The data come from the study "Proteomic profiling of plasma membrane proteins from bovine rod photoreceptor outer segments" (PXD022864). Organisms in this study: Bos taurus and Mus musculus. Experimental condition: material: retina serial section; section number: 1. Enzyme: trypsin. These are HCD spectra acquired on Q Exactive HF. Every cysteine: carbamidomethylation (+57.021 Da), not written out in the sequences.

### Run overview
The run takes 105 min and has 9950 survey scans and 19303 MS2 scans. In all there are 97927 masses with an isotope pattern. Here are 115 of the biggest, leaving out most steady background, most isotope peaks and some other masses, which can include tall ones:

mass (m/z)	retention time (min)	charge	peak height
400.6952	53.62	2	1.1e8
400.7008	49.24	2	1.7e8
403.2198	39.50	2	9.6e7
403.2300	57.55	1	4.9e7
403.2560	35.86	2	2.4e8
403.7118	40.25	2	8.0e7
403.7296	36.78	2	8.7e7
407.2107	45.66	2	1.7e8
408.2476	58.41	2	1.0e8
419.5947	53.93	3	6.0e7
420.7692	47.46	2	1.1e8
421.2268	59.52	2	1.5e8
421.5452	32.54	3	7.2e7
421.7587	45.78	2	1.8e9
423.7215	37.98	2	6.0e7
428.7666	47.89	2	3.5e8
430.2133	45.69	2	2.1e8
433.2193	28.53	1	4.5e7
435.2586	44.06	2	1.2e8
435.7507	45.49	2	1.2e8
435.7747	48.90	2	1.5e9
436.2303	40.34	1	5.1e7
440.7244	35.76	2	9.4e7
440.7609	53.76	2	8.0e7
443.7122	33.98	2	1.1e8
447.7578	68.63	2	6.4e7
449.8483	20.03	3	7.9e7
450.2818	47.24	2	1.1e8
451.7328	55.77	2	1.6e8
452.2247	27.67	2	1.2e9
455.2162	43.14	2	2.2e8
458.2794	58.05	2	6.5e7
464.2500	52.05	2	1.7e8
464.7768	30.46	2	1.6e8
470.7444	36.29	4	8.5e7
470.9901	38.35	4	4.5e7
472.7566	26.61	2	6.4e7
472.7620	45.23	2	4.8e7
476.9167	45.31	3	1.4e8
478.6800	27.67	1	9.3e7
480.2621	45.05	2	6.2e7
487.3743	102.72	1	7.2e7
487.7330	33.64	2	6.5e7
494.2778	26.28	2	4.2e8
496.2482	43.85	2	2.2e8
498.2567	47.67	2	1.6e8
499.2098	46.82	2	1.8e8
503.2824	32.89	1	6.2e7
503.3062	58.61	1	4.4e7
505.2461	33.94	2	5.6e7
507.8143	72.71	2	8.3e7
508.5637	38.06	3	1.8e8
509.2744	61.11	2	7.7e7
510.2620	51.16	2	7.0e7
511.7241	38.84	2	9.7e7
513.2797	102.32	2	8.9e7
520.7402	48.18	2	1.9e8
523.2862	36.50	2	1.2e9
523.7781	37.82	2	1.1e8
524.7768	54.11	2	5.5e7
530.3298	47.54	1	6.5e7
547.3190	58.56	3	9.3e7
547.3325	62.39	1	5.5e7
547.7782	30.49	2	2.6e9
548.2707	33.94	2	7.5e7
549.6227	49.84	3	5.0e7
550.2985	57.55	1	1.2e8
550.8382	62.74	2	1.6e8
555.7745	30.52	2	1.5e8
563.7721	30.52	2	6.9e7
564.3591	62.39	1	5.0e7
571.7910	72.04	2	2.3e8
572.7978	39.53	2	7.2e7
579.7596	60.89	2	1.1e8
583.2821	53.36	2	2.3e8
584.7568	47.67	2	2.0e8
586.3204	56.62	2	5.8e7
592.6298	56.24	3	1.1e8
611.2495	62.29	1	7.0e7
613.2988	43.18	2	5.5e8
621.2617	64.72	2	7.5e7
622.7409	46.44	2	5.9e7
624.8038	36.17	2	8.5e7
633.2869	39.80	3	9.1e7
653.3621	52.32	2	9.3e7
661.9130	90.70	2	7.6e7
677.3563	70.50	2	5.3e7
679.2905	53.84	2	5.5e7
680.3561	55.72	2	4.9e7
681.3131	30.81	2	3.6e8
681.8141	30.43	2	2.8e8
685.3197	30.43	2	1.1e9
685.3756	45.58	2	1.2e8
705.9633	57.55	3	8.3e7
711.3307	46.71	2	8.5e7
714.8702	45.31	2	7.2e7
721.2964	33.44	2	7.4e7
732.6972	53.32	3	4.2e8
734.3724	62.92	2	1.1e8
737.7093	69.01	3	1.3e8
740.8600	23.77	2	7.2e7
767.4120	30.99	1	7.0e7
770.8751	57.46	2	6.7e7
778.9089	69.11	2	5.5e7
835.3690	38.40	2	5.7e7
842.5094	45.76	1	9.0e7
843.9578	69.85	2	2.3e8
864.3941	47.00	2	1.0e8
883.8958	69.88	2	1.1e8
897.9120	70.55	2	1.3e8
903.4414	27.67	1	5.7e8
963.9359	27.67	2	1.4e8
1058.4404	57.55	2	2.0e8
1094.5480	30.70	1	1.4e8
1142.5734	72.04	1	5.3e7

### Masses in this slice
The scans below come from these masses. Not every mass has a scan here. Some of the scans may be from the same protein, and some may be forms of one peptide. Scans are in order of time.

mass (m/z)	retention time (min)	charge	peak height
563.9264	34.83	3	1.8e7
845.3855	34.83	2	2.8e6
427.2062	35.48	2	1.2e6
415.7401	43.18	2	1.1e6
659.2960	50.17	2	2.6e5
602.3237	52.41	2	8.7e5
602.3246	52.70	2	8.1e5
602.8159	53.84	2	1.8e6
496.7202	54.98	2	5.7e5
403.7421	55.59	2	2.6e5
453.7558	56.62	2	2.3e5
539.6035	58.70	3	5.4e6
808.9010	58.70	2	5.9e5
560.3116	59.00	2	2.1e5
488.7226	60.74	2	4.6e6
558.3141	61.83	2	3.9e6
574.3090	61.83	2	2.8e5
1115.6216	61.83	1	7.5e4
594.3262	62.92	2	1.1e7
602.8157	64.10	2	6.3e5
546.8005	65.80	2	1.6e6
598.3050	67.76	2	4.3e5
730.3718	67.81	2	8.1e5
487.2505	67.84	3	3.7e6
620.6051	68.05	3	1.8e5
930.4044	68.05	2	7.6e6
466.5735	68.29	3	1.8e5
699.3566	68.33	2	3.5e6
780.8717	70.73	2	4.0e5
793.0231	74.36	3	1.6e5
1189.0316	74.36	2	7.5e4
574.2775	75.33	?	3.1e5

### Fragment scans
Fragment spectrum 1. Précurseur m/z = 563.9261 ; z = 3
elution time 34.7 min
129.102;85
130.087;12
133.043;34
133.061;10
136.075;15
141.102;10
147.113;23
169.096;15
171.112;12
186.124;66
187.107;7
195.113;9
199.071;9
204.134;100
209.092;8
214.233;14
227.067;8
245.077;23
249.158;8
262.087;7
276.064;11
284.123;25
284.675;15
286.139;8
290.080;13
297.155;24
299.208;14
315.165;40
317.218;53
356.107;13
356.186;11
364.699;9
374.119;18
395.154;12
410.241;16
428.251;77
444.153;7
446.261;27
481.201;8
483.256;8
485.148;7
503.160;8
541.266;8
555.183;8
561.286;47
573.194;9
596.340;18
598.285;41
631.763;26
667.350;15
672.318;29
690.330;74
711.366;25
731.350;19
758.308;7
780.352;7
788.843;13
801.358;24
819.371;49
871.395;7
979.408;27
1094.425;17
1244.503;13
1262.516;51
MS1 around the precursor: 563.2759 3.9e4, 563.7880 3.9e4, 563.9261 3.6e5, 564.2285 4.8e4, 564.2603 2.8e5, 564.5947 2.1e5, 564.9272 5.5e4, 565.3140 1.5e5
Hits: {"LGKEPADCEEDELGK": "99%"}
From: Rod cGMP-specific 3',5'-cyclic phosphodiesterase subunit beta (Pde6b, P23440)
Identified fragments: y1-H2O at 129.102 | y1-NH3 at 130.087 | imm C(cam) at 133.043 | b3-H2O++ at 141.102 | y1 at 147.113 | internal PA at 169.096 | b2 at 171.112 | y2-H2O at 186.124 | y2-NH3 at 187.107 | y2 at 204.134 | internal ED-H2O at 227.067 | internal ED at 245.077 | internal CE-CO at 262.087 | internal DC at 276.064 | internal PAD at 284.123 | internal CE at 290.080 | internal GKE-H2O at 297.155 | b3 at 299.208 | internal GKE at 315.165 | y3 at 317.218 | internal EED-H2O at 356.107 | b7++ at 356.186 | internal EED at 374.119 | b4-H2O at 410.241 | b4 at 428.251 | internal PADC at 444.153 | y4 at 446.261 | y8-H2O++ at 481.201 | internal EEDE at 503.160 | y5 at 561.286 | internal PADCE at 573.194 | b6 at 596.340 | y11++ at 631.763 | y6-H2O at 672.318 | y6 at 690.330 | b7 at 711.366 | y14++ at 788.843 | y7-H2O at 801.358 | y7 at 819.371 | b8 at 871.395 | y8 at 979.408 | y9 at 1094.425 | b11 at 1244.503 | y11 at 1262.516

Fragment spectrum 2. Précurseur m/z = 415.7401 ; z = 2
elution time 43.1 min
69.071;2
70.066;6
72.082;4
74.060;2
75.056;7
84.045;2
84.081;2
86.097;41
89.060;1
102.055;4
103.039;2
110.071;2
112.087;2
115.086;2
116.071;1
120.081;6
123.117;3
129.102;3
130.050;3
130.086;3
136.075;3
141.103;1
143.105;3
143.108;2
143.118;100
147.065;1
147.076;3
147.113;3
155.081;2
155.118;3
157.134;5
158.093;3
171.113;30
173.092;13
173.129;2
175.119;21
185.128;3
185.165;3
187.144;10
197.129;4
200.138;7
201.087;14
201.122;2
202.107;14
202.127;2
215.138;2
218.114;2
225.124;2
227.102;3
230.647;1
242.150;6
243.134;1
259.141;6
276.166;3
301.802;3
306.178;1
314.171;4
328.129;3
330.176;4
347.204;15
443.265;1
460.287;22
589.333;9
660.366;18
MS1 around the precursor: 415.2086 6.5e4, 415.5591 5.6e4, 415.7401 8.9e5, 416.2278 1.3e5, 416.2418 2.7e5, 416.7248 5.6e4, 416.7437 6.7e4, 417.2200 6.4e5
Hits: {"GIAELATR": "99%"}
From: Rod cGMP-specific 3',5'-cyclic phosphodiesterase subunit beta (Pde6b, P23440) (or a close relative)
Identified fragments: imm T at 74.060 | imm E-H2O at 84.045 | imm L/I at 86.097 | imm E at 102.055 | imm R-NH3 at 112.087 | a2 at 143.118 | internal AT-H2O at 155.081 | internal IA-CO at 157.134 | y1-NH3 at 158.093 | b2 at 171.113 | internal AT at 173.092 | y1 at 175.119 | internal IA at 185.128 | internal AE at 201.087 | internal EL-CO at 215.138 | internal EL-H2O at 225.124 | y4++ at 230.647 | b3 at 242.150 | internal EL at 243.134 | y2-NH3 at 259.141 | y2 at 276.166 | internal IAE at 314.171 | y3-NH3 at 330.176 | y3 at 347.204 | y4-NH3 at 443.265 | y4 at 460.287 | y5 at 589.333 | y6 at 660.366

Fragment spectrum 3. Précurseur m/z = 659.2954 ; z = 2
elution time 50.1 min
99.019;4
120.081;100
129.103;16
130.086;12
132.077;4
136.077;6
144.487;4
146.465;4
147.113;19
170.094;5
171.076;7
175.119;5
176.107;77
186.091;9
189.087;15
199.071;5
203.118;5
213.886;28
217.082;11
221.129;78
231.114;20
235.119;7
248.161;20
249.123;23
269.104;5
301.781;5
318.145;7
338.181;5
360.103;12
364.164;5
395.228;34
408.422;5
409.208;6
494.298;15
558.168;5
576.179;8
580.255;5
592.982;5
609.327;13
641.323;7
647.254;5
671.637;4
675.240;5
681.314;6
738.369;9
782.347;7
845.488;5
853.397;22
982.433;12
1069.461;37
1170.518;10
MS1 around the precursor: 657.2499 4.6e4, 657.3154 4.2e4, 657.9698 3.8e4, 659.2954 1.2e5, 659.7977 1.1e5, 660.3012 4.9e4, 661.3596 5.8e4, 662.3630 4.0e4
Hits: {"FTSEDEDVFTK": "99%"}
From: Rod cGMP-specific 3',5'-cyclic phosphodiesterase subunit beta (Pde6b, P23440)
Identified fragments: imm F at 120.081 | y1-H2O at 129.103 | y1-NH3 at 130.086 | y1 at 147.113 | internal TS-H2O at 171.076 | internal TS at 189.087 | internal SE-H2O at 199.071 | internal SE at 217.082 | a2 at 221.129 | b2-H2O at 231.114 | y2 at 248.161 | b2 at 249.123 | b3-H2O at 318.145 | internal DED at 360.103 | y3 at 395.228 | y4 at 494.298 | y5 at 609.327 | y6 at 738.369 | y7 at 853.397 | y8 at 982.433 | y9 at 1069.461 | y10 at 1170.518

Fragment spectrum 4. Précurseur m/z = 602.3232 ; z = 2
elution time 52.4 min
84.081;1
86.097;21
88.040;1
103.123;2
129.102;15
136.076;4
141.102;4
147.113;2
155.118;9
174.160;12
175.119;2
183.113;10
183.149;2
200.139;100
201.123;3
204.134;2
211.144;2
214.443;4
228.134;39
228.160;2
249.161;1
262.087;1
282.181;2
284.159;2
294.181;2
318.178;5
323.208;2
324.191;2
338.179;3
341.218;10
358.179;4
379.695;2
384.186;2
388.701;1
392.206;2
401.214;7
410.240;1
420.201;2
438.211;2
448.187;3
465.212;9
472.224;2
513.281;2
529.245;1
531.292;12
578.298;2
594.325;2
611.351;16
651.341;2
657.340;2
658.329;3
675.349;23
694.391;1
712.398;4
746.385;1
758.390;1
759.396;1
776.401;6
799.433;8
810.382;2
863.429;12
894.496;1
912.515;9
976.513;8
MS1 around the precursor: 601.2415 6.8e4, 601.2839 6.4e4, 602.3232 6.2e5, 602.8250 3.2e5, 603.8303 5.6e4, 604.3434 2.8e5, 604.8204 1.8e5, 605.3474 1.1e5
Hits: {"NILSTPIM[Oxidation]NGK": "99%"}
From: Rod cGMP-specific 3',5'-cyclic phosphodiesterase subunit beta (Pde6b, P23440)
Identified fragments: imm K-NH3 at 84.081 | imm L/I at 86.097 | y1-H2O at 129.102 | y1 at 147.113 | internal LS-H2O at 183.113 | internal PI-CO at 183.149 | a2 at 200.139 | internal LS at 201.123 | y2 at 204.134 | internal PI at 211.144 | b2 at 228.134 | internal M[Oxidation]N at 262.087 | y3 at 318.178 | b3-H2O at 323.208 | b3-NH3 at 324.191 | y6++ at 338.179 | b3 at 341.218 | internal PIM[Oxidation] at 358.179 | y7-H2O++ at 379.695 | y7++ at 388.701 | y4-CH4SO at 401.214 | b4-H2O at 410.240 | y4-NH3 at 448.187 | y4 at 465.212 | internal PIM[Oxidation]N at 472.224 | internal PIM[Oxidation]NG at 529.245 | y5 at 578.298 | y6-CH4SO at 611.351 | y6-NH3 at 658.329 | y6 at 675.349 | y7-CH4SO at 712.398 | y7-H2O at 758.390 | y7 at 776.401 | y8-CH4SO at 799.433 | y8 at 863.429 | y9-CH4SO at 912.515 | y9 at 976.513

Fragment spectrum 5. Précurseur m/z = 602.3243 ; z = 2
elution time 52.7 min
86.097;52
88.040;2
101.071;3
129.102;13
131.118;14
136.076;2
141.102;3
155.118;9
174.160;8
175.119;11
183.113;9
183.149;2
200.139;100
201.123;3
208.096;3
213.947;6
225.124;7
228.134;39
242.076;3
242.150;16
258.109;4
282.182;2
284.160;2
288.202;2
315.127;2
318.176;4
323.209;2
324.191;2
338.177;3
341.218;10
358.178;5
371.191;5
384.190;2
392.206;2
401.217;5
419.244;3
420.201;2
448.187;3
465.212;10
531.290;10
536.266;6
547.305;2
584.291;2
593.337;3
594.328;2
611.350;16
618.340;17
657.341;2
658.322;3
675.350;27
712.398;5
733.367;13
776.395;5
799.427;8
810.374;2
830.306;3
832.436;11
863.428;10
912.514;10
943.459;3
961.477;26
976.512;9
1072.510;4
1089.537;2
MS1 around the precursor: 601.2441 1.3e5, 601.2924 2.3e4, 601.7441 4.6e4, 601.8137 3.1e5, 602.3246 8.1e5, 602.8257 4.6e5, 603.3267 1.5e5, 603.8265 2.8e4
The same precursor as scan 4 and at about the same time. The peaks in common include scan 4's b3, y3, y4, y6, y6++, y7, y8 and y9.
Hits: {"NILSTPIM[Oxidation]NGK": "99%"}
From: Rod cGMP-specific 3',5'-cyclic phosphodiesterase subunit beta (Pde6b, P23440)
Identified fragments: imm L/I at 86.097 | y1-H2O at 129.102 | internal LS-H2O at 183.113 | a2 at 200.139 | internal LS at 201.123 | b2 at 228.134 | y3 at 318.176 | b3-H2O at 323.209 | b3-NH3 at 324.191 | y6++ at 338.177 | b3 at 341.218 | internal PIM[Oxidation] at 358.178 | y4-CH4SO at 401.217 | y4-NH3 at 448.187 | y4 at 465.212 | y6-CH4SO at 611.350 | y6-NH3 at 658.322 | y6 at 675.350 | y7-CH4SO at 712.398 | y7 at 776.395 | y8-CH4SO at 799.427 | y8 at 863.428 | y9-CH4SO at 912.514 | y9 at 976.512

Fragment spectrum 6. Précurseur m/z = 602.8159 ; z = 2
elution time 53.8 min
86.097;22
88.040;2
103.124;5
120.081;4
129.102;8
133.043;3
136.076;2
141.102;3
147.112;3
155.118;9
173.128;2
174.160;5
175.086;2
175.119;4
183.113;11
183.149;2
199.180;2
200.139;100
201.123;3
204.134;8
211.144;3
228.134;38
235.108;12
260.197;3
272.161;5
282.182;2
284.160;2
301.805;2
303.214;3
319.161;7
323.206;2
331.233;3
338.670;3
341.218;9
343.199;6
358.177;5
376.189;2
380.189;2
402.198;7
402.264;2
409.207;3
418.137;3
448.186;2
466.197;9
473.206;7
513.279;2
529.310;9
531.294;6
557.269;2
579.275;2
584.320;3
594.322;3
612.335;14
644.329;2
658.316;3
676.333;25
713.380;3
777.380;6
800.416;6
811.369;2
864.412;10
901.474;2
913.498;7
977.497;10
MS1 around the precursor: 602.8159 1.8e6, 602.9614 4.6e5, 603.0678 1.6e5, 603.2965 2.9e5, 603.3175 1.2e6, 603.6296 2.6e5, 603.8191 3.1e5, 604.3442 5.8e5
Compared with scan 5, the neutral mass is about 0.98 Da heavier. The peaks in common include that scan's b2 and b3. Moved by the same mass, divided by the ion's charge: that scan's y3 to 319.161, y4 to 466.197, y6 to 676.333, y6++ to 338.670, y7 to 777.380.
Hits: {"NILSTPIM[Oxidation]N[Deamidated]GK": "99%"}
From: Rod cGMP-specific 3',5'-cyclic phosphodiesterase subunit beta (Pde6b, P23440)
Identified fragments: imm L/I at 86.097 | y1-H2O at 129.102 | y1 at 147.112 | internal LS-CO at 173.128 | internal LS-H2O at 183.113 | internal PI-CO at 183.149 | a2 at 200.139 | internal LS at 201.123 | y2 at 204.134 | internal PI at 211.144 | b2 at 228.134 | y3 at 319.161 | b3-H2O at 323.206 | y6++ at 338.670 | b3 at 341.218 | internal PIM[Oxidation] at 358.177 | y7-H2O++ at 380.189 | y4-CH4SO at 402.198 | y4-H2O at 448.186 | y4 at 466.197 | internal PIM[Oxidation]N[Deamidated] at 473.206 | y5 at 579.275 | y6-CH4SO at 612.335 | y6 at 676.333 | y7-CH4SO at 713.380 | y7 at 777.380 | y8-CH4SO at 800.416 | y8 at 864.412 | y9-CH4SO at 913.498 | y9 at 977.497

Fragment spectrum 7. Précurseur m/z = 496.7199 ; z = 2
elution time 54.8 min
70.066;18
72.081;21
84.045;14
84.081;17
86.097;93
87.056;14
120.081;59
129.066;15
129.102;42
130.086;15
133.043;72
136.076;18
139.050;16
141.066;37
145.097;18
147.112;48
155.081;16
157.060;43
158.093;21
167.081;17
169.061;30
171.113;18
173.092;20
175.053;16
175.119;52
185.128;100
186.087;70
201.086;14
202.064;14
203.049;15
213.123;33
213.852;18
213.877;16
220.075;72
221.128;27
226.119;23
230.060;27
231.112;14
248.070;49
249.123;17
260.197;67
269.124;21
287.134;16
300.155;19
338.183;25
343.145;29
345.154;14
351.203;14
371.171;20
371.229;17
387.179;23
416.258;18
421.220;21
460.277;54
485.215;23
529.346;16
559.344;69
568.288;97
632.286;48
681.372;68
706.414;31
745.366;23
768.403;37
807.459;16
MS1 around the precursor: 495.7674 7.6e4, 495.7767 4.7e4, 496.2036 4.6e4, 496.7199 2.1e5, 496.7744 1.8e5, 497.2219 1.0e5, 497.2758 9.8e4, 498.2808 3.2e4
Hits: {"CSLFM[Oxidation]YR": "99%"}
From: Rod cGMP-specific 3',5'-cyclic phosphodiesterase subunit beta (Pde6b, P23440)
Identified fragments: imm L/I at 86.097 | imm F at 120.081 | a1 at 133.043 | imm Y at 136.076 | y1-NH3 at 158.093 | y1 at 175.119 | a2 at 220.075 | b2-H2O at 230.060 | b2 at 248.070 | y2 at 338.183 | b3-H2O at 343.145 | y3-CH4SO at 421.220 | y3 at 485.215 | y4-CH4SO at 568.288 | y4 at 632.286 | y5-CH4SO at 681.372 | y5 at 745.366 | y6-CH4SO at 768.403
Probably co-isolated: ANTFVAELK/2 at m/z 496.77, with y1 at 147.112 | b2 at 186.087 | y2 at 260.197 | b3 at 287.134 | y4 at 460.277 | y5 at 559.344 | y6 at 706.414 | y7 at 807.459

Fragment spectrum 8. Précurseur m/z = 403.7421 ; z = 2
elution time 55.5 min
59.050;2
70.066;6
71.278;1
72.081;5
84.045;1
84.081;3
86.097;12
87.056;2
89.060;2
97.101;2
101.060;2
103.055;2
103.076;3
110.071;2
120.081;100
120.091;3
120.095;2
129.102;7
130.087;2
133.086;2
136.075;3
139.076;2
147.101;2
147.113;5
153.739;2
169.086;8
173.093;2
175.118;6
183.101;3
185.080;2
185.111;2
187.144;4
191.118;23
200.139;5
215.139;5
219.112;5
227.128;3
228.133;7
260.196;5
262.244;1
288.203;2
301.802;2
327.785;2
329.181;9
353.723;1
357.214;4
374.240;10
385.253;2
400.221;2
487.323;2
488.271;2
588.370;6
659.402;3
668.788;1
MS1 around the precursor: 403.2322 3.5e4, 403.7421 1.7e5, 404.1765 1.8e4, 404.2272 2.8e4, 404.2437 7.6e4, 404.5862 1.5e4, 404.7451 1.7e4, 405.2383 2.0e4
Hits: {"FATLNLK": "99%"}
From: Rod cGMP-specific 3',5'-cyclic phosphodiesterase subunit beta (Pde6b, P23440)
Identified fragments: imm K-NH3 at 84.081 | imm L/I at 86.097 | imm N at 87.056 | imm F at 120.081 | y1-H2O at 129.102 | y1-NH3 at 130.087 | y1 at 147.113 | internal AT at 173.093 | internal TL-CO at 187.144 | a2 at 191.118 | internal LN-CO at 200.139 | internal TL at 215.139 | b2 at 219.112 | internal LN at 228.133 | y2 at 260.196 | internal TLN at 329.181 | y3-NH3 at 357.214 | y3 at 374.240 | internal ATLN at 400.221 | y4 at 487.323 | y5 at 588.370 | y6 at 659.402

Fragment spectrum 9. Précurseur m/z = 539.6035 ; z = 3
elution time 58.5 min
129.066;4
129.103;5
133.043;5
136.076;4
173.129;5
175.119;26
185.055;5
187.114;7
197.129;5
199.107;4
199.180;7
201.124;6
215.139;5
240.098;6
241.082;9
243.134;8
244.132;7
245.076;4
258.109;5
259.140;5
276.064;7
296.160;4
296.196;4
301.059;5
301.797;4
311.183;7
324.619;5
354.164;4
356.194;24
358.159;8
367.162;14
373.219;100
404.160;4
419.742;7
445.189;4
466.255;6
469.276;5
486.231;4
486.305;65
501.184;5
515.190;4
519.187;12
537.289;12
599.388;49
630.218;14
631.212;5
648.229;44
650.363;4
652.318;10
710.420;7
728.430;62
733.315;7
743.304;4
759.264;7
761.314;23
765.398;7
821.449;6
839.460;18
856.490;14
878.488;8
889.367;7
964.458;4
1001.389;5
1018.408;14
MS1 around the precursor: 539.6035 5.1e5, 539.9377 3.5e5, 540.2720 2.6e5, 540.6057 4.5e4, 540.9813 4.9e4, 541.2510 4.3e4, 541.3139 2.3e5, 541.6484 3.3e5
Hits: {"CDKDEIQEILPTR": "99%"}
From: Rod cGMP-specific 3',5'-cyclic phosphodiesterase subunit beta (Pde6b, P23440)
Identified fragments: a1 at 133.043 | y1 at 175.119 | y3++ at 187.114 | internal PT at 199.107 | internal EI-CO at 215.139 | internal QE-H2O at 240.098 | internal EI at 243.134 | internal DE at 245.076 | internal QE at 258.109 | y2-NH3 at 259.140 | b2 at 276.064 | b5++ at 324.619 | y3-NH3 at 356.194 | internal DEI at 358.159 | y3 at 373.219 | b3 at 404.160 | y7-H2O++ at 419.742 | b7++ at 445.189 | y4-NH3 at 469.276 | y4 at 486.305 | b4 at 519.187 | y5 at 599.388 | b5-H2O at 630.218 | b5 at 648.229 | y6-H2O at 710.420 | y6 at 728.430 | a6 at 733.315 | b6-H2O at 743.304 | b6 at 761.314 | y7-NH3 at 839.460 | y7 at 856.490 | b7 at 889.367 | b8-NH3 at 1001.389 | b8 at 1018.408

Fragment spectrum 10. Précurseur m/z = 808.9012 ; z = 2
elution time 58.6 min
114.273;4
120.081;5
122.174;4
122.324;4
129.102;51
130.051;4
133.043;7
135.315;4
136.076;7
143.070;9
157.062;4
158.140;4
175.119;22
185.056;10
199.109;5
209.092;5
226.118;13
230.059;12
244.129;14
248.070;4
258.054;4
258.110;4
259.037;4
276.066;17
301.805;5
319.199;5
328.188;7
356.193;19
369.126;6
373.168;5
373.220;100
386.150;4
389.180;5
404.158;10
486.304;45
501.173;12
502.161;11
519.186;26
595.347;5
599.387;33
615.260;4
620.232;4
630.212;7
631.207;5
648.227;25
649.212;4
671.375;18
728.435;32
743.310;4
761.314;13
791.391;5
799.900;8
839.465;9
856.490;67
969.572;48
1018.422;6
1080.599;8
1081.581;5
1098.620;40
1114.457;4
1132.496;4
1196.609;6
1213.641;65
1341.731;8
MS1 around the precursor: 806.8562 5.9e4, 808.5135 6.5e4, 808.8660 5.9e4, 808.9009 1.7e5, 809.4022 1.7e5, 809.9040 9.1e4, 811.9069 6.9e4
Same neutral mass as scan 9, at another charge and at about the same time. Shared peaks include scan 9's b6, b8, y1, y3, y4, y5, y6 and y7.
Hits: {"CDKDEIQEILPTR": "99%"}
From: Rod cGMP-specific 3',5'-cyclic phosphodiesterase subunit beta (Pde6b, P23440)
Identified fragments: a1 at 133.043 | y1 at 175.119 | internal PT at 199.109 | internal DK at 244.129 | a2 at 248.070 | b2-H2O at 258.054 | internal QE at 258.110 | b2 at 276.066 | y3-NH3 at 356.193 | y3 at 373.220 | b3-H2O at 386.150 | b3 at 404.158 | y4 at 486.304 | b4-H2O at 501.173 | b4-NH3 at 502.161 | b4 at 519.186 | y5 at 599.387 | a5 at 620.232 | b5-H2O at 630.212 | b5-NH3 at 631.207 | b5 at 648.227 | y11++ at 671.375 | y6 at 728.435 | b6-H2O at 743.310 | b6 at 761.314 | p-H2O++ at 799.900 | y7-NH3 at 839.465 | y7 at 856.490 | y8 at 969.572 | b8 at 1018.422 | y9-H2O at 1080.599 | y9-NH3 at 1081.581 | y9 at 1098.620 | y10-NH3 at 1196.609 | y10 at 1213.641 | y11 at 1341.731

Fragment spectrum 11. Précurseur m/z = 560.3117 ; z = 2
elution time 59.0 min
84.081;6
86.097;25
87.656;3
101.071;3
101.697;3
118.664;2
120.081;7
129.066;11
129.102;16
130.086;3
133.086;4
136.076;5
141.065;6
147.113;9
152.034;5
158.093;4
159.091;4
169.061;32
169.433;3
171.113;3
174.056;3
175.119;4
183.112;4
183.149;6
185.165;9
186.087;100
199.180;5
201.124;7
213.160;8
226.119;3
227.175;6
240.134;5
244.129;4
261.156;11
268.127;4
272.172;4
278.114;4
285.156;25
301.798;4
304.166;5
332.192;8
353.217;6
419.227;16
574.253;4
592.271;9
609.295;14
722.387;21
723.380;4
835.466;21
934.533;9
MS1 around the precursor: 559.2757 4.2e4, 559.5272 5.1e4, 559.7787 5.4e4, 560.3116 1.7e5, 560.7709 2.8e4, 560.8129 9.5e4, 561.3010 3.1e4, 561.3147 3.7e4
Hits: {"GQVLLW[Trp->Kynurenin]SANK": "90%"}
From: Rod cGMP-specific 3',5'-cyclic phosphodiesterase subunit beta (Pde6b, P23440)
Identified fragments: imm K-NH3 at 84.081 | imm L/I at 86.097 | imm Q at 101.071 | y1-H2O at 129.102 | y1-NH3 at 130.086 | y1 at 147.113 | a2 at 158.093 | imm W at 159.091 | b2-NH3 at 169.061 | internal VL-CO at 185.165 | b2 at 186.087 | internal LL-CO at 199.180 | internal VL at 213.160 | internal LL at 227.175 | y2-NH3 at 244.129 | y2 at 261.156 | b3-NH3 at 268.127 | internal W[Trp->Kynurenin]S at 278.114 | b3 at 285.156 | internal LW[Trp->Kynurenin] at 304.166 | y3 at 332.192 | y4 at 419.227 | y5-NH3 at 592.271 | y5 at 609.295 | y6 at 722.387 | y7 at 835.466 | y8 at 934.533

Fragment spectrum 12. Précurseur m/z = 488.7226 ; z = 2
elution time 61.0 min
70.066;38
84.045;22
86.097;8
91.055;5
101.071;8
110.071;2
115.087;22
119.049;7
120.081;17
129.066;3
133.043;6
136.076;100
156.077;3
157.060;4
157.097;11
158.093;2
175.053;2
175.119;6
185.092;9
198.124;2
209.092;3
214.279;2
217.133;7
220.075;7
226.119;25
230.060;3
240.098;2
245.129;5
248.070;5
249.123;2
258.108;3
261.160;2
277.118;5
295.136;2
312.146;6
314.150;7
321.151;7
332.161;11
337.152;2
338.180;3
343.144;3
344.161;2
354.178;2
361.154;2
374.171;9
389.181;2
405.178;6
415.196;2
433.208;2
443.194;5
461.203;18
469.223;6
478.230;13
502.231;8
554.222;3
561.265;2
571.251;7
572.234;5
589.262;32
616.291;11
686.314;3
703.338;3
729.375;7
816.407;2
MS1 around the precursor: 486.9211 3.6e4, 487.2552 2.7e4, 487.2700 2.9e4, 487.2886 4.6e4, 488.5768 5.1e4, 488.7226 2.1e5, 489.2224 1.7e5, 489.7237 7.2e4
Compared with scan 7, the neutral mass is about 15.99 Da lighter. Shared peaks include that scan's b2, y1 and y2. Shifted by that mass: scan 7's y3 to 469.223, y4 to 616.291, y5 to 729.375.
Hits: {"CSLFMYR": "99%"}
From: Rod cGMP-specific 3',5'-cyclic phosphodiesterase subunit beta (Pde6b, P23440)
Identified fragments: imm L/I at 86.097 | imm F at 120.081 | a1 at 133.043 | imm Y at 136.076 | y1-NH3 at 158.093 | y1 at 175.119 | a2 at 220.075 | b2-H2O at 230.060 | b2 at 248.070 | y2 at 338.180 | b3-H2O at 343.144 | b3 at 361.154 | y3 at 469.223 | y4 at 616.291 | y5 at 729.375 | y6 at 816.407

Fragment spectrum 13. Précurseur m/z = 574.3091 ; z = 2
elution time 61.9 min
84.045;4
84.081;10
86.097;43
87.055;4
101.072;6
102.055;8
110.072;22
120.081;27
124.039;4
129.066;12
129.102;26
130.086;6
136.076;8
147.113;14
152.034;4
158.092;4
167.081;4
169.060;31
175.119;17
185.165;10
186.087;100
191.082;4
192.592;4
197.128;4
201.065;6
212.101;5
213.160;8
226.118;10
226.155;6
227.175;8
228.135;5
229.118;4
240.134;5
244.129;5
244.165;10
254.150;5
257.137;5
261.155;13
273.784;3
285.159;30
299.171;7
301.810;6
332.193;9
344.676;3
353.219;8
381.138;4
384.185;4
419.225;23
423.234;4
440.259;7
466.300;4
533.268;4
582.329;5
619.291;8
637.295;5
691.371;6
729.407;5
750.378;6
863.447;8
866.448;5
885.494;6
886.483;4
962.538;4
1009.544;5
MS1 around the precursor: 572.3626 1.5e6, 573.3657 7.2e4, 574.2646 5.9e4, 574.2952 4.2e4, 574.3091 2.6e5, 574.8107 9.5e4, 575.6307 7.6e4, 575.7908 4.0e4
Compared with scan 11, this peptide measures about 27.99 Da heavier. The peaks in common include that scan's b2, b3, y1, y2, y3 and y4. Moved by the same mass: that scan's y5 to 637.295, y6 to 750.378, y8 to 962.538.
Hits: {"GQVLLW[Dioxidation]SANK": "90%"}
From: Rod cGMP-specific 3',5'-cyclic phosphodiesterase subunit beta (Pde6b, P23440)
Identified fragments: imm Q-NH3 at 84.045 | imm K-NH3 at 84.081 | imm L/I at 86.097 | imm N at 87.055 | imm Q at 101.072 | y1-H2O at 129.102 | y1-NH3 at 130.086 | y1 at 147.113 | a2 at 158.092 | b2-NH3 at 169.060 | internal VL-CO at 185.165 | b2 at 186.087 | internal VL at 213.160 | internal LL at 227.175 | internal QV at 228.135 | y2-NH3 at 244.129 | y2 at 261.155 | b3 at 285.159 | y3 at 332.193 | y4 at 419.225 | y7-H2O++ at 423.234 | y5-H2O at 619.291 | y5 at 637.295 | y6 at 750.378 | y8 at 962.538

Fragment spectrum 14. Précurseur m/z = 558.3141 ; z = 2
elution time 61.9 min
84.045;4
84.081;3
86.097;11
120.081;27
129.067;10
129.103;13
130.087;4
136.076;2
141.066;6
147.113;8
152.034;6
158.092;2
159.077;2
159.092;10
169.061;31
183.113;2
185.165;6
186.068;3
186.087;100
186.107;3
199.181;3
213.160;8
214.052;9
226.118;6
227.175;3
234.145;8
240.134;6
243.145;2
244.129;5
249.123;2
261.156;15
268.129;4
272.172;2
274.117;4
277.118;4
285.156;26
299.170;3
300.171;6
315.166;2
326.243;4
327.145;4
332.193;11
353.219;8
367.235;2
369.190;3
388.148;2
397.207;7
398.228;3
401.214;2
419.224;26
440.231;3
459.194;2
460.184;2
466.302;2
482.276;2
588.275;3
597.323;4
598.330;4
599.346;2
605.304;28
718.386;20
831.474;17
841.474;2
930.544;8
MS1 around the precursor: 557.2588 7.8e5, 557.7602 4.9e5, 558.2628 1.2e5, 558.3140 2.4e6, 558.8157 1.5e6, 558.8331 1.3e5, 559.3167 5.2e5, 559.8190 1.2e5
Against scan 11, this peptide measures about 4.00 Da lighter. Shared peaks include that scan's b2, b3, y1, y2, y3 and y4. Shifted by that mass: scan 11's y5 to 605.304, y6 to 718.386, y7 to 831.474, y8 to 930.544.
Hits: {"GQVLLWSANK": "99%"}
From: Rod cGMP-specific 3',5'-cyclic phosphodiesterase subunit beta (Pde6b, P23440)
Identified fragments: imm Q-NH3 at 84.045 | imm K-NH3 at 84.081 | imm L/I at 86.097 | y1-H2O at 129.103 | y1-NH3 at 130.087 | internal SA-H2O at 141.066 | y1 at 147.113 | a2 at 158.092 | internal SA at 159.077 | imm W at 159.092 | b2-NH3 at 169.061 | internal VL-CO at 185.165 | b2 at 186.087 | internal LL-CO at 199.181 | internal VL at 213.160 | internal LL at 227.175 | y2-H2O at 243.145 | y2-NH3 at 244.129 | y2 at 261.156 | b3-NH3 at 268.129 | internal WS at 274.117 | b3 at 285.156 | internal LW at 300.171 | y3-NH3 at 315.166 | internal VLL at 326.243 | y3 at 332.193 | y4-H2O at 401.214 | y4 at 419.224 | y5-NH3 at 588.275 | y5 at 605.304 | y6 at 718.386 | y7 at 831.474 | y8 at 930.544

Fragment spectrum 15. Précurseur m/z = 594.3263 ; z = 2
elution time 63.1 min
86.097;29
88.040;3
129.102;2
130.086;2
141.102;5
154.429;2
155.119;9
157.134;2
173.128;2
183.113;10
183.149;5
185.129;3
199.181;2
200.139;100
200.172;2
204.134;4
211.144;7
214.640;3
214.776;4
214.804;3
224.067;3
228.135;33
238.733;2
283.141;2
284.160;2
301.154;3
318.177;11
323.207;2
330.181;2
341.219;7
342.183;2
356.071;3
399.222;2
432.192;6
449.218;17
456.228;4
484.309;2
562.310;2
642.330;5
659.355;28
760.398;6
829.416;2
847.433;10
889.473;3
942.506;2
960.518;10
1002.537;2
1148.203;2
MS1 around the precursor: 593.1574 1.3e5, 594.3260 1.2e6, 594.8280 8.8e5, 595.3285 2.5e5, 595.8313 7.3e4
Against scan 4, the neutral mass is about 15.99 Da lighter. Shared peaks include that scan's b2, b3, y2 and y3. Moved by the same mass, divided by the ion's charge: scan 4's y4 to 449.218, y6 to 659.355, y6++ to 330.181, y7 to 760.398, y8 to 847.433.
Hits: {"NILSTPIMNGK": "99%"}
From: Rod cGMP-specific 3',5'-cyclic phosphodiesterase subunit beta (Pde6b, P23440)
Identified fragments: imm L/I at 86.097 | y1-H2O at 129.102 | y1-NH3 at 130.086 | internal PI-CO at 183.149 | a2 at 200.139 | y2 at 204.134 | internal PI at 211.144 | b2 at 228.135 | y3-NH3 at 301.154 | y3 at 318.177 | b3-H2O at 323.207 | y6++ at 330.181 | b3 at 341.219 | internal PIM at 342.183 | internal LSTP at 399.222 | y4-NH3 at 432.192 | y4 at 449.218 | internal PIMN at 456.228 | y6-NH3 at 642.330 | y6 at 659.355 | y7 at 760.398 | y8-H2O at 829.416 | y8 at 847.433 | y9-H2O at 942.506 | y9 at 960.518

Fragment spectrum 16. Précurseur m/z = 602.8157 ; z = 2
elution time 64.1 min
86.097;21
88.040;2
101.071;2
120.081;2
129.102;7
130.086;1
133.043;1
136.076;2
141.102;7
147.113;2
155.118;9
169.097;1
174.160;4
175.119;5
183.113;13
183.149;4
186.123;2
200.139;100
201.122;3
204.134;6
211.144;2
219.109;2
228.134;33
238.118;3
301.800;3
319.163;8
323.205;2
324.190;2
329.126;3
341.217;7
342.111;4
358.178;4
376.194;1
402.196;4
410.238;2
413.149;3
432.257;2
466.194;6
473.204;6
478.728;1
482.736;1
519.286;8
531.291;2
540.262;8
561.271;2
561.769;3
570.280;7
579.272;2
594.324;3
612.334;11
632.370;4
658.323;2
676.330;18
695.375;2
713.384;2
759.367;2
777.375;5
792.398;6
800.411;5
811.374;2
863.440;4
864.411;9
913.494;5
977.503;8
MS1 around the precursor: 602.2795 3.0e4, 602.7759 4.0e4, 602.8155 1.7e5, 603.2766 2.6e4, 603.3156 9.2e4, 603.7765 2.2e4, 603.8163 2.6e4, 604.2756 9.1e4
The same precursor as scan 6, but 10 min later. The peaks in common include scan 6's y2, y3, y4, y5, y6, y7, y8 and y9.
Hits: {"NILSTPIM[Oxidation]N[Deamidated]GK": "99%"}
From: Rod cGMP-specific 3',5'-cyclic phosphodiesterase subunit beta (Pde6b, P23440)
Identified fragments: imm L/I at 86.097 | y1-H2O at 129.102 | y1-NH3 at 130.086 | y1 at 147.113 | internal LS-H2O at 183.113 | internal PI-CO at 183.149 | y2-H2O at 186.123 | a2 at 200.139 | internal LS at 201.122 | y2 at 204.134 | internal PI at 211.144 | b2 at 228.134 | y3 at 319.163 | b3-H2O at 323.205 | b3-NH3 at 324.190 | b3 at 341.217 | internal PIM[Oxidation] at 358.178 | y4-CH4SO at 402.196 | b4-H2O at 410.238 | y4 at 466.194 | internal PIM[Oxidation]N[Deamidated] at 473.204 | y5 at 579.272 | y6-CH4SO at 612.334 | y6 at 676.330 | y7-CH4SO at 713.384 | y7-H2O at 759.367 | y7 at 777.375 | y8-CH4SO at 800.411 | y8 at 864.411 | y9-CH4SO at 913.494 | y9 at 977.503

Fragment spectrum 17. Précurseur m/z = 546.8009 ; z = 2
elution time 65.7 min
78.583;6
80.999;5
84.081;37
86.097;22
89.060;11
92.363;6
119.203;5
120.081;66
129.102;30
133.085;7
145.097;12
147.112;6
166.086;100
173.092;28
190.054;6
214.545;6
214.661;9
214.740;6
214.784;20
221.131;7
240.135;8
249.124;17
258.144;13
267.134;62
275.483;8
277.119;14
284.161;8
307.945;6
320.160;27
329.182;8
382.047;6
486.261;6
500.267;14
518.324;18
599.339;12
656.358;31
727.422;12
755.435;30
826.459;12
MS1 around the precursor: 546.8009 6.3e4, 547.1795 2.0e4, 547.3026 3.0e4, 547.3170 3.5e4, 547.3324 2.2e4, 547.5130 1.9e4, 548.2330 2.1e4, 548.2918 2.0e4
Hits: {"KEEIVGVATF": "99%"}
From: Rod cGMP-specific 3',5'-cyclic phosphodiesterase subunit beta (Pde6b, P23440) (or a close relative)
Identified fragments: imm K-NH3 at 84.081 | imm L/I at 86.097 | imm F at 120.081 | internal AT-CO at 145.097 | y1 at 166.086 | internal AT at 173.092 | b2-H2O at 240.135 | y2-H2O at 249.124 | b2 at 258.144 | y2 at 267.134 | y3-H2O at 320.160 | internal GVAT at 329.182 | b4 at 500.267 | b5 at 599.339 | b6 at 656.358 | b7 at 755.435 | b8 at 826.459

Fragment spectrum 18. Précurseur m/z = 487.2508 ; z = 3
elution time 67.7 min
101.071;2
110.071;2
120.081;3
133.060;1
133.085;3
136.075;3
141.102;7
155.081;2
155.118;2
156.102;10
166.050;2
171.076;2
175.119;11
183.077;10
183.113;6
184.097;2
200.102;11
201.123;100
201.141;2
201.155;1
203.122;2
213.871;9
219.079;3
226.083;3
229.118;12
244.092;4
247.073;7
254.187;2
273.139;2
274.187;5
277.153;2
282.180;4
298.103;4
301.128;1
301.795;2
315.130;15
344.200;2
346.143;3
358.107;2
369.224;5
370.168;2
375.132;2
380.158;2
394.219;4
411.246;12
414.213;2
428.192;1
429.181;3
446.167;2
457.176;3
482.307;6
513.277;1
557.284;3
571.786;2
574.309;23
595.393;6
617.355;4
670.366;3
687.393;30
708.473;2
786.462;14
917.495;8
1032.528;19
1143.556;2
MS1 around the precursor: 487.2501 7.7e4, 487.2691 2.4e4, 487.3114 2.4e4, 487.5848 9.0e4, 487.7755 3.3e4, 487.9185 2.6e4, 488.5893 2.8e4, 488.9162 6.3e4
Hits: {"DIAQDMVLYHVR": "99%"}
From: Rod cGMP-specific 3',5'-cyclic phosphodiesterase subunit beta (Pde6b, P23440)
Identified fragments: imm Q at 101.071 | imm H at 110.071 | imm Y at 136.075 | y1 at 175.119 | internal AQ at 200.102 | a2 at 201.123 | internal DM-CO at 219.079 | b2 at 229.118 | internal QD at 244.092 | internal DM at 247.073 | y2 at 274.187 | internal LY at 277.153 | internal YH at 301.128 | internal AQD at 315.130 | y5++ at 344.200 | internal DMV at 346.143 | internal QDM at 375.132 | y3-NH3 at 394.219 | y3 at 411.246 | internal LYH at 414.213 | internal AQDM at 446.167 | y4-NH3 at 557.284 | y9-H2O++ at 571.786 | y4 at 574.309 | y5-NH3 at 670.366 | y5 at 687.393 | y6 at 786.462 | y7 at 917.495 | y8 at 1032.528 | y9-NH3 at 1143.556

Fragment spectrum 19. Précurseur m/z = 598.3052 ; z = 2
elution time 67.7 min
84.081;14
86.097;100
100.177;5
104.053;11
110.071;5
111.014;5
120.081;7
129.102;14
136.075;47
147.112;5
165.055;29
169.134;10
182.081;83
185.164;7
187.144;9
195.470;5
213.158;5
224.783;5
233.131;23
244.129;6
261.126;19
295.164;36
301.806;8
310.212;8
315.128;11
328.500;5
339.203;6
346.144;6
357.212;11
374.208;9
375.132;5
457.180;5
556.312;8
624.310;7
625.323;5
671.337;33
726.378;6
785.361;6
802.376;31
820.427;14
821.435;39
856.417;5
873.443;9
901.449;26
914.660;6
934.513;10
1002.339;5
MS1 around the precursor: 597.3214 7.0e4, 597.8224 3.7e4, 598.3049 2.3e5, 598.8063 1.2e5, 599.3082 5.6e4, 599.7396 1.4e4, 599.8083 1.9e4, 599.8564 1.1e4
Hits: {"KDIAQDMVLY": "99%"}
From: Rod cGMP-specific 3',5'-cyclic phosphodiesterase subunit beta (Pde6b, P23440)
Identified fragments: imm K-NH3 at 84.081 | imm L/I at 86.097 | imm M at 104.053 | imm Y at 136.075 | y1 at 182.081 | internal VL-CO at 185.164 | internal VL at 213.158 | b2 at 244.129 | y2 at 295.164 | internal AQD at 315.128 | b3-H2O at 339.203 | internal DMV at 346.144 | b3 at 357.212 | internal QDM at 375.132 | b5 at 556.312 | b6 at 671.337 | b7-NH3 at 785.361 | b7 at 802.376 | b8 at 901.449

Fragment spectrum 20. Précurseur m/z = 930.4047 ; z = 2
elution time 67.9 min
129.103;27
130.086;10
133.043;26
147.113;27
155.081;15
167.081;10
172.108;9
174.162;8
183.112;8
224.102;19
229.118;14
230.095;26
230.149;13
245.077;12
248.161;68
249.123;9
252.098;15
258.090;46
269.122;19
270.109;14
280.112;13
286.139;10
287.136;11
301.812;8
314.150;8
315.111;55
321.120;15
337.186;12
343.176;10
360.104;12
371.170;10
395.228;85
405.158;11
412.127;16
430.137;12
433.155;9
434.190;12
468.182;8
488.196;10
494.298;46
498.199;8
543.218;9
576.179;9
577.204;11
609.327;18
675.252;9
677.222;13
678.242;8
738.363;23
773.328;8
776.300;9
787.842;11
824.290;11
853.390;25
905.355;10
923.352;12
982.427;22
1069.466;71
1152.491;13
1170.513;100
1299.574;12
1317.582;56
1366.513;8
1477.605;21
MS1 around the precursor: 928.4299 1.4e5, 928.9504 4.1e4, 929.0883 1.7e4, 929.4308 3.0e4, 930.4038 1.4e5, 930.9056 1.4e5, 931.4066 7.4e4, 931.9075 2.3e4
Against scan 3, this peptide measures about 542.22 Da heavier. Shared peaks include scan 3's y3, y4, y5, y6, y7, y8, y9 and y10.
Hits: {"LDGPCFTSEDEDVFTK": "99%"}
From: Rod cGMP-specific 3',5'-cyclic phosphodiesterase subunit beta (Pde6b, P23440)
Identified fragments: y1-H2O at 129.103 | y1-NH3 at 130.086 | imm C(cam) at 133.043 | y1 at 147.113 | internal GP at 155.081 | b2 at 229.118 | internal PC-CO at 230.095 | y2-H2O at 230.149 | internal ED at 245.077 | y2 at 248.161 | internal FT at 249.123 | internal PC at 258.090 | internal DGP at 270.109 | b3 at 286.139 | internal GPC at 315.111 | internal DED at 360.104 | y3 at 395.228 | internal PCF at 405.158 | internal DGPC at 430.137 | internal TSED at 433.155 | y4 at 494.298 | b5 at 543.218 | y5 at 609.327 | y6 at 738.363 | b7-H2O at 773.328 | y13++ at 787.842 | y7 at 853.390 | y8 at 982.427 | y9 at 1069.466 | y10-H2O at 1152.491 | y10 at 1170.513 | y11-H2O at 1299.574 | y11 at 1317.582 | b12 at 1366.513 | y12 at 1477.605

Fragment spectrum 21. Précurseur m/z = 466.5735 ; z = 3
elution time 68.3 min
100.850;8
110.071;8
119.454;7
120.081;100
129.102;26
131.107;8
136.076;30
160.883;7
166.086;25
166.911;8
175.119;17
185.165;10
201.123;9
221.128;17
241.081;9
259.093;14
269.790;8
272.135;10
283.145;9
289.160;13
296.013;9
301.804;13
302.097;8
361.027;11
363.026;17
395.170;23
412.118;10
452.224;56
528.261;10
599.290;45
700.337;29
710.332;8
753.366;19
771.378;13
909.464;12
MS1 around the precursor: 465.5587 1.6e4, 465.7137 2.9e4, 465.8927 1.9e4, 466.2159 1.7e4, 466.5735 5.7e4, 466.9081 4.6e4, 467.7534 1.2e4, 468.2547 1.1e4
Hits: {"EEIVGVATFYNR": "99%"}
From: Rod cGMP-specific 3',5'-cyclic phosphodiesterase subunit beta (Pde6b, P23440) (or a close relative)
Identified fragments: imm F at 120.081 | imm Y at 136.076 | y1 at 175.119 | b2-H2O at 241.081 | b2 at 259.093 | y2-NH3 at 272.135 | y2 at 289.160 | y3 at 452.224 | b5 at 528.261 | y4 at 599.290 | y5 at 700.337 | y6-H2O at 753.366 | y6 at 771.378 | y8-H2O at 909.464

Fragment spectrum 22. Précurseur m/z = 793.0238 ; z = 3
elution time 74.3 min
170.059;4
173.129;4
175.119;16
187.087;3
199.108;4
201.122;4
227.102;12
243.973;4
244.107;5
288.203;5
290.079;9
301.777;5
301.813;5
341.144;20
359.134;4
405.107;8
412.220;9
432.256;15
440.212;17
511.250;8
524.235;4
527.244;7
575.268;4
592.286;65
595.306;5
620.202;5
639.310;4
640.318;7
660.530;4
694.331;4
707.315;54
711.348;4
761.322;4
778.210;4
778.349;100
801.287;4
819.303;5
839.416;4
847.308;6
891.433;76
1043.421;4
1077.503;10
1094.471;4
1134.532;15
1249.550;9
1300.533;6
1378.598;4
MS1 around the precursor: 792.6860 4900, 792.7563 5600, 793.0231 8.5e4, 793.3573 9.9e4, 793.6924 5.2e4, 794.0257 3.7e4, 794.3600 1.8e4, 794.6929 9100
Hits: {"LSPENVAGACEDGWLADCGSLR": "99%"}
From: Rod cGMP-specific 3',5'-cyclic phosphodiesterase subunit beta (Pde6b, P23440)
Identified fragments: a2 at 173.129 | y1 at 175.119 | internal PE-CO at 199.108 | b2 at 201.122 | internal PE at 227.102 | internal GW at 244.107 | y2 at 288.203 | internal CE at 290.079 | internal PEN at 341.144 | internal DGW at 359.134 | internal CED at 405.107 | y4 at 432.256 | internal PENV at 440.212 | internal PENVA at 511.250 | b5-NH3 at 524.235 | y5-NH3 at 575.268 | y5 at 592.286 | b6 at 640.318 | b7-NH3 at 694.331 | y6 at 707.315 | y7-NH3 at 761.322 | y7 at 778.349 | b9 at 839.416 | y8 at 891.433 | y9 at 1077.503 | y10 at 1134.532 | y11 at 1249.550 | b13 at 1300.533 | y12 at 1378.598

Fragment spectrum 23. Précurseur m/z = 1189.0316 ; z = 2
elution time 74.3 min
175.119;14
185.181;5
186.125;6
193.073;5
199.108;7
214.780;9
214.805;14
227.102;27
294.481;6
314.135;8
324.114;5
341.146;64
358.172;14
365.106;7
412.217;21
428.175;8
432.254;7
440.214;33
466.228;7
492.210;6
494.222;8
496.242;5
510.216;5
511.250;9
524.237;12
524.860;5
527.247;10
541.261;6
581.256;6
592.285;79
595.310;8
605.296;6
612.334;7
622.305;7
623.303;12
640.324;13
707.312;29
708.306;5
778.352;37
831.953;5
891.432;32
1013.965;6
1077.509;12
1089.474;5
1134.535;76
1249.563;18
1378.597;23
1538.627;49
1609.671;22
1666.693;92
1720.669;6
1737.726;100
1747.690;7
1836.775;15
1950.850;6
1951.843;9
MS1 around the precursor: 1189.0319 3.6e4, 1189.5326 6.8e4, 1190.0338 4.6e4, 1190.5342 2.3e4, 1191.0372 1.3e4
Same neutral mass as scan 22, at another charge and at about the same time. Shared peaks include that scan's y5, y6, y7, y8, y9, y10, y11 and y12.
Hits: {"LSPENVAGACEDGWLADCGSLR": "99%"}
From: Rod cGMP-specific 3',5'-cyclic phosphodiesterase subunit beta (Pde6b, P23440)
Identified fragments: y1 at 175.119 | internal PE-CO at 199.108 | internal PE at 227.102 | internal SPE at 314.135 | internal PEN at 341.146 | internal SPEN at 428.175 | y4 at 432.254 | internal PENV at 440.214 | internal PENVA at 511.250 | b5-NH3 at 524.237 | b5 at 541.261 | y5 at 592.285 | a6 at 612.334 | b6-NH3 at 623.303 | b6 at 640.324 | y6 at 707.312 | y7 at 778.352 | y8 at 891.432 | y9 at 1077.509 | y10 at 1134.535 | y11 at 1249.563 | y12 at 1378.597 | y13 at 1538.627 | y14 at 1609.671 | y15 at 1666.693 | y16 at 1737.726 | y17 at 1836.775 | y18 at 1950.850 | y18 isotope at 1951.843

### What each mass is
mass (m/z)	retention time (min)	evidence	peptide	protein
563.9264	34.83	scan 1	LGKEPADCEEDELGK	Pde6b
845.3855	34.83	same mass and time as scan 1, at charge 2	LGKEPADCEEDELGK	Pde6b
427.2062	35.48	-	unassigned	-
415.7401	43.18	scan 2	GIAELATR	Pde6b (or a close relative)
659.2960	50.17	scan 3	FTSEDEDVFTK	Pde6b
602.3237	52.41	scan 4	NILSTPIM[Oxidation]NGK	Pde6b
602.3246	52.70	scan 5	NILSTPIM[Oxidation]NGK	Pde6b
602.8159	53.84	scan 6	NILSTPIM[Oxidation]N[Deamidated]GK	Pde6b
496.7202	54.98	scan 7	CSLFM[Oxidation]YR	Pde6b
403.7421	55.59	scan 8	FATLNLK	Pde6b
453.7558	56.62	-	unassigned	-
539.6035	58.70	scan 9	CDKDEIQEILPTR	Pde6b
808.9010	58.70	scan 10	CDKDEIQEILPTR	Pde6b
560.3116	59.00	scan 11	GQVLLW[Trp->Kynurenin]SANK	Pde6b
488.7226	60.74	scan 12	CSLFMYR	Pde6b
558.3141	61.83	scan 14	GQVLLWSANK	Pde6b
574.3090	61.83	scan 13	GQVLLW[Dioxidation]SANK	Pde6b
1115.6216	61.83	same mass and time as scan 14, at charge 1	GQVLLWSANK	Pde6b
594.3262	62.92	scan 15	NILSTPIMNGK	Pde6b
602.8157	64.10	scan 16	NILSTPIM[Oxidation]N[Deamidated]GK	Pde6b
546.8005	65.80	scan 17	KEEIVGVATF	Pde6b (or a close relative)
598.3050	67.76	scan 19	KDIAQDMVLY	Pde6b
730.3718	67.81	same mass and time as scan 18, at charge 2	DIAQDMVLYHVR	Pde6b
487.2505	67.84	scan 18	DIAQDMVLYHVR	Pde6b
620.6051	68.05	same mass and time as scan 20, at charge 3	LDGPCFTSEDEDVFTK	Pde6b
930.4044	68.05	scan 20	LDGPCFTSEDEDVFTK	Pde6b
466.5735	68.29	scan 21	EEIVGVATFYNR	Pde6b (or a close relative)
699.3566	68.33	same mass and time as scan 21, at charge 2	EEIVGVATFYNR	Pde6b (or a close relative)
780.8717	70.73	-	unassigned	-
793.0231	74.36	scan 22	LSPENVAGACEDGWLADCGSLR	Pde6b
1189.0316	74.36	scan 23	LSPENVAGACEDGWLADCGSLR	Pde6b
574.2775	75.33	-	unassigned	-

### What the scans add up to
- Scans 1, 2, 3, 4, 5, 6, 7, 8, 9, 10, 11, 12, 13, 14, 15, 16, 17, 18, 19, 20, 21, 22 and 23: 14 peptides of Rod cGMP-specific 3',5'-cyclic phosphodiesterase subunit beta (Pde6b, P23440). These scans cover residues 27-48, 92-98, 102-109, 174-184, 196-211, 215-221, 236-245, 392-404, 445-470 and 473-487 of its 856 residues. 3 of the peptides could also come from a close relative.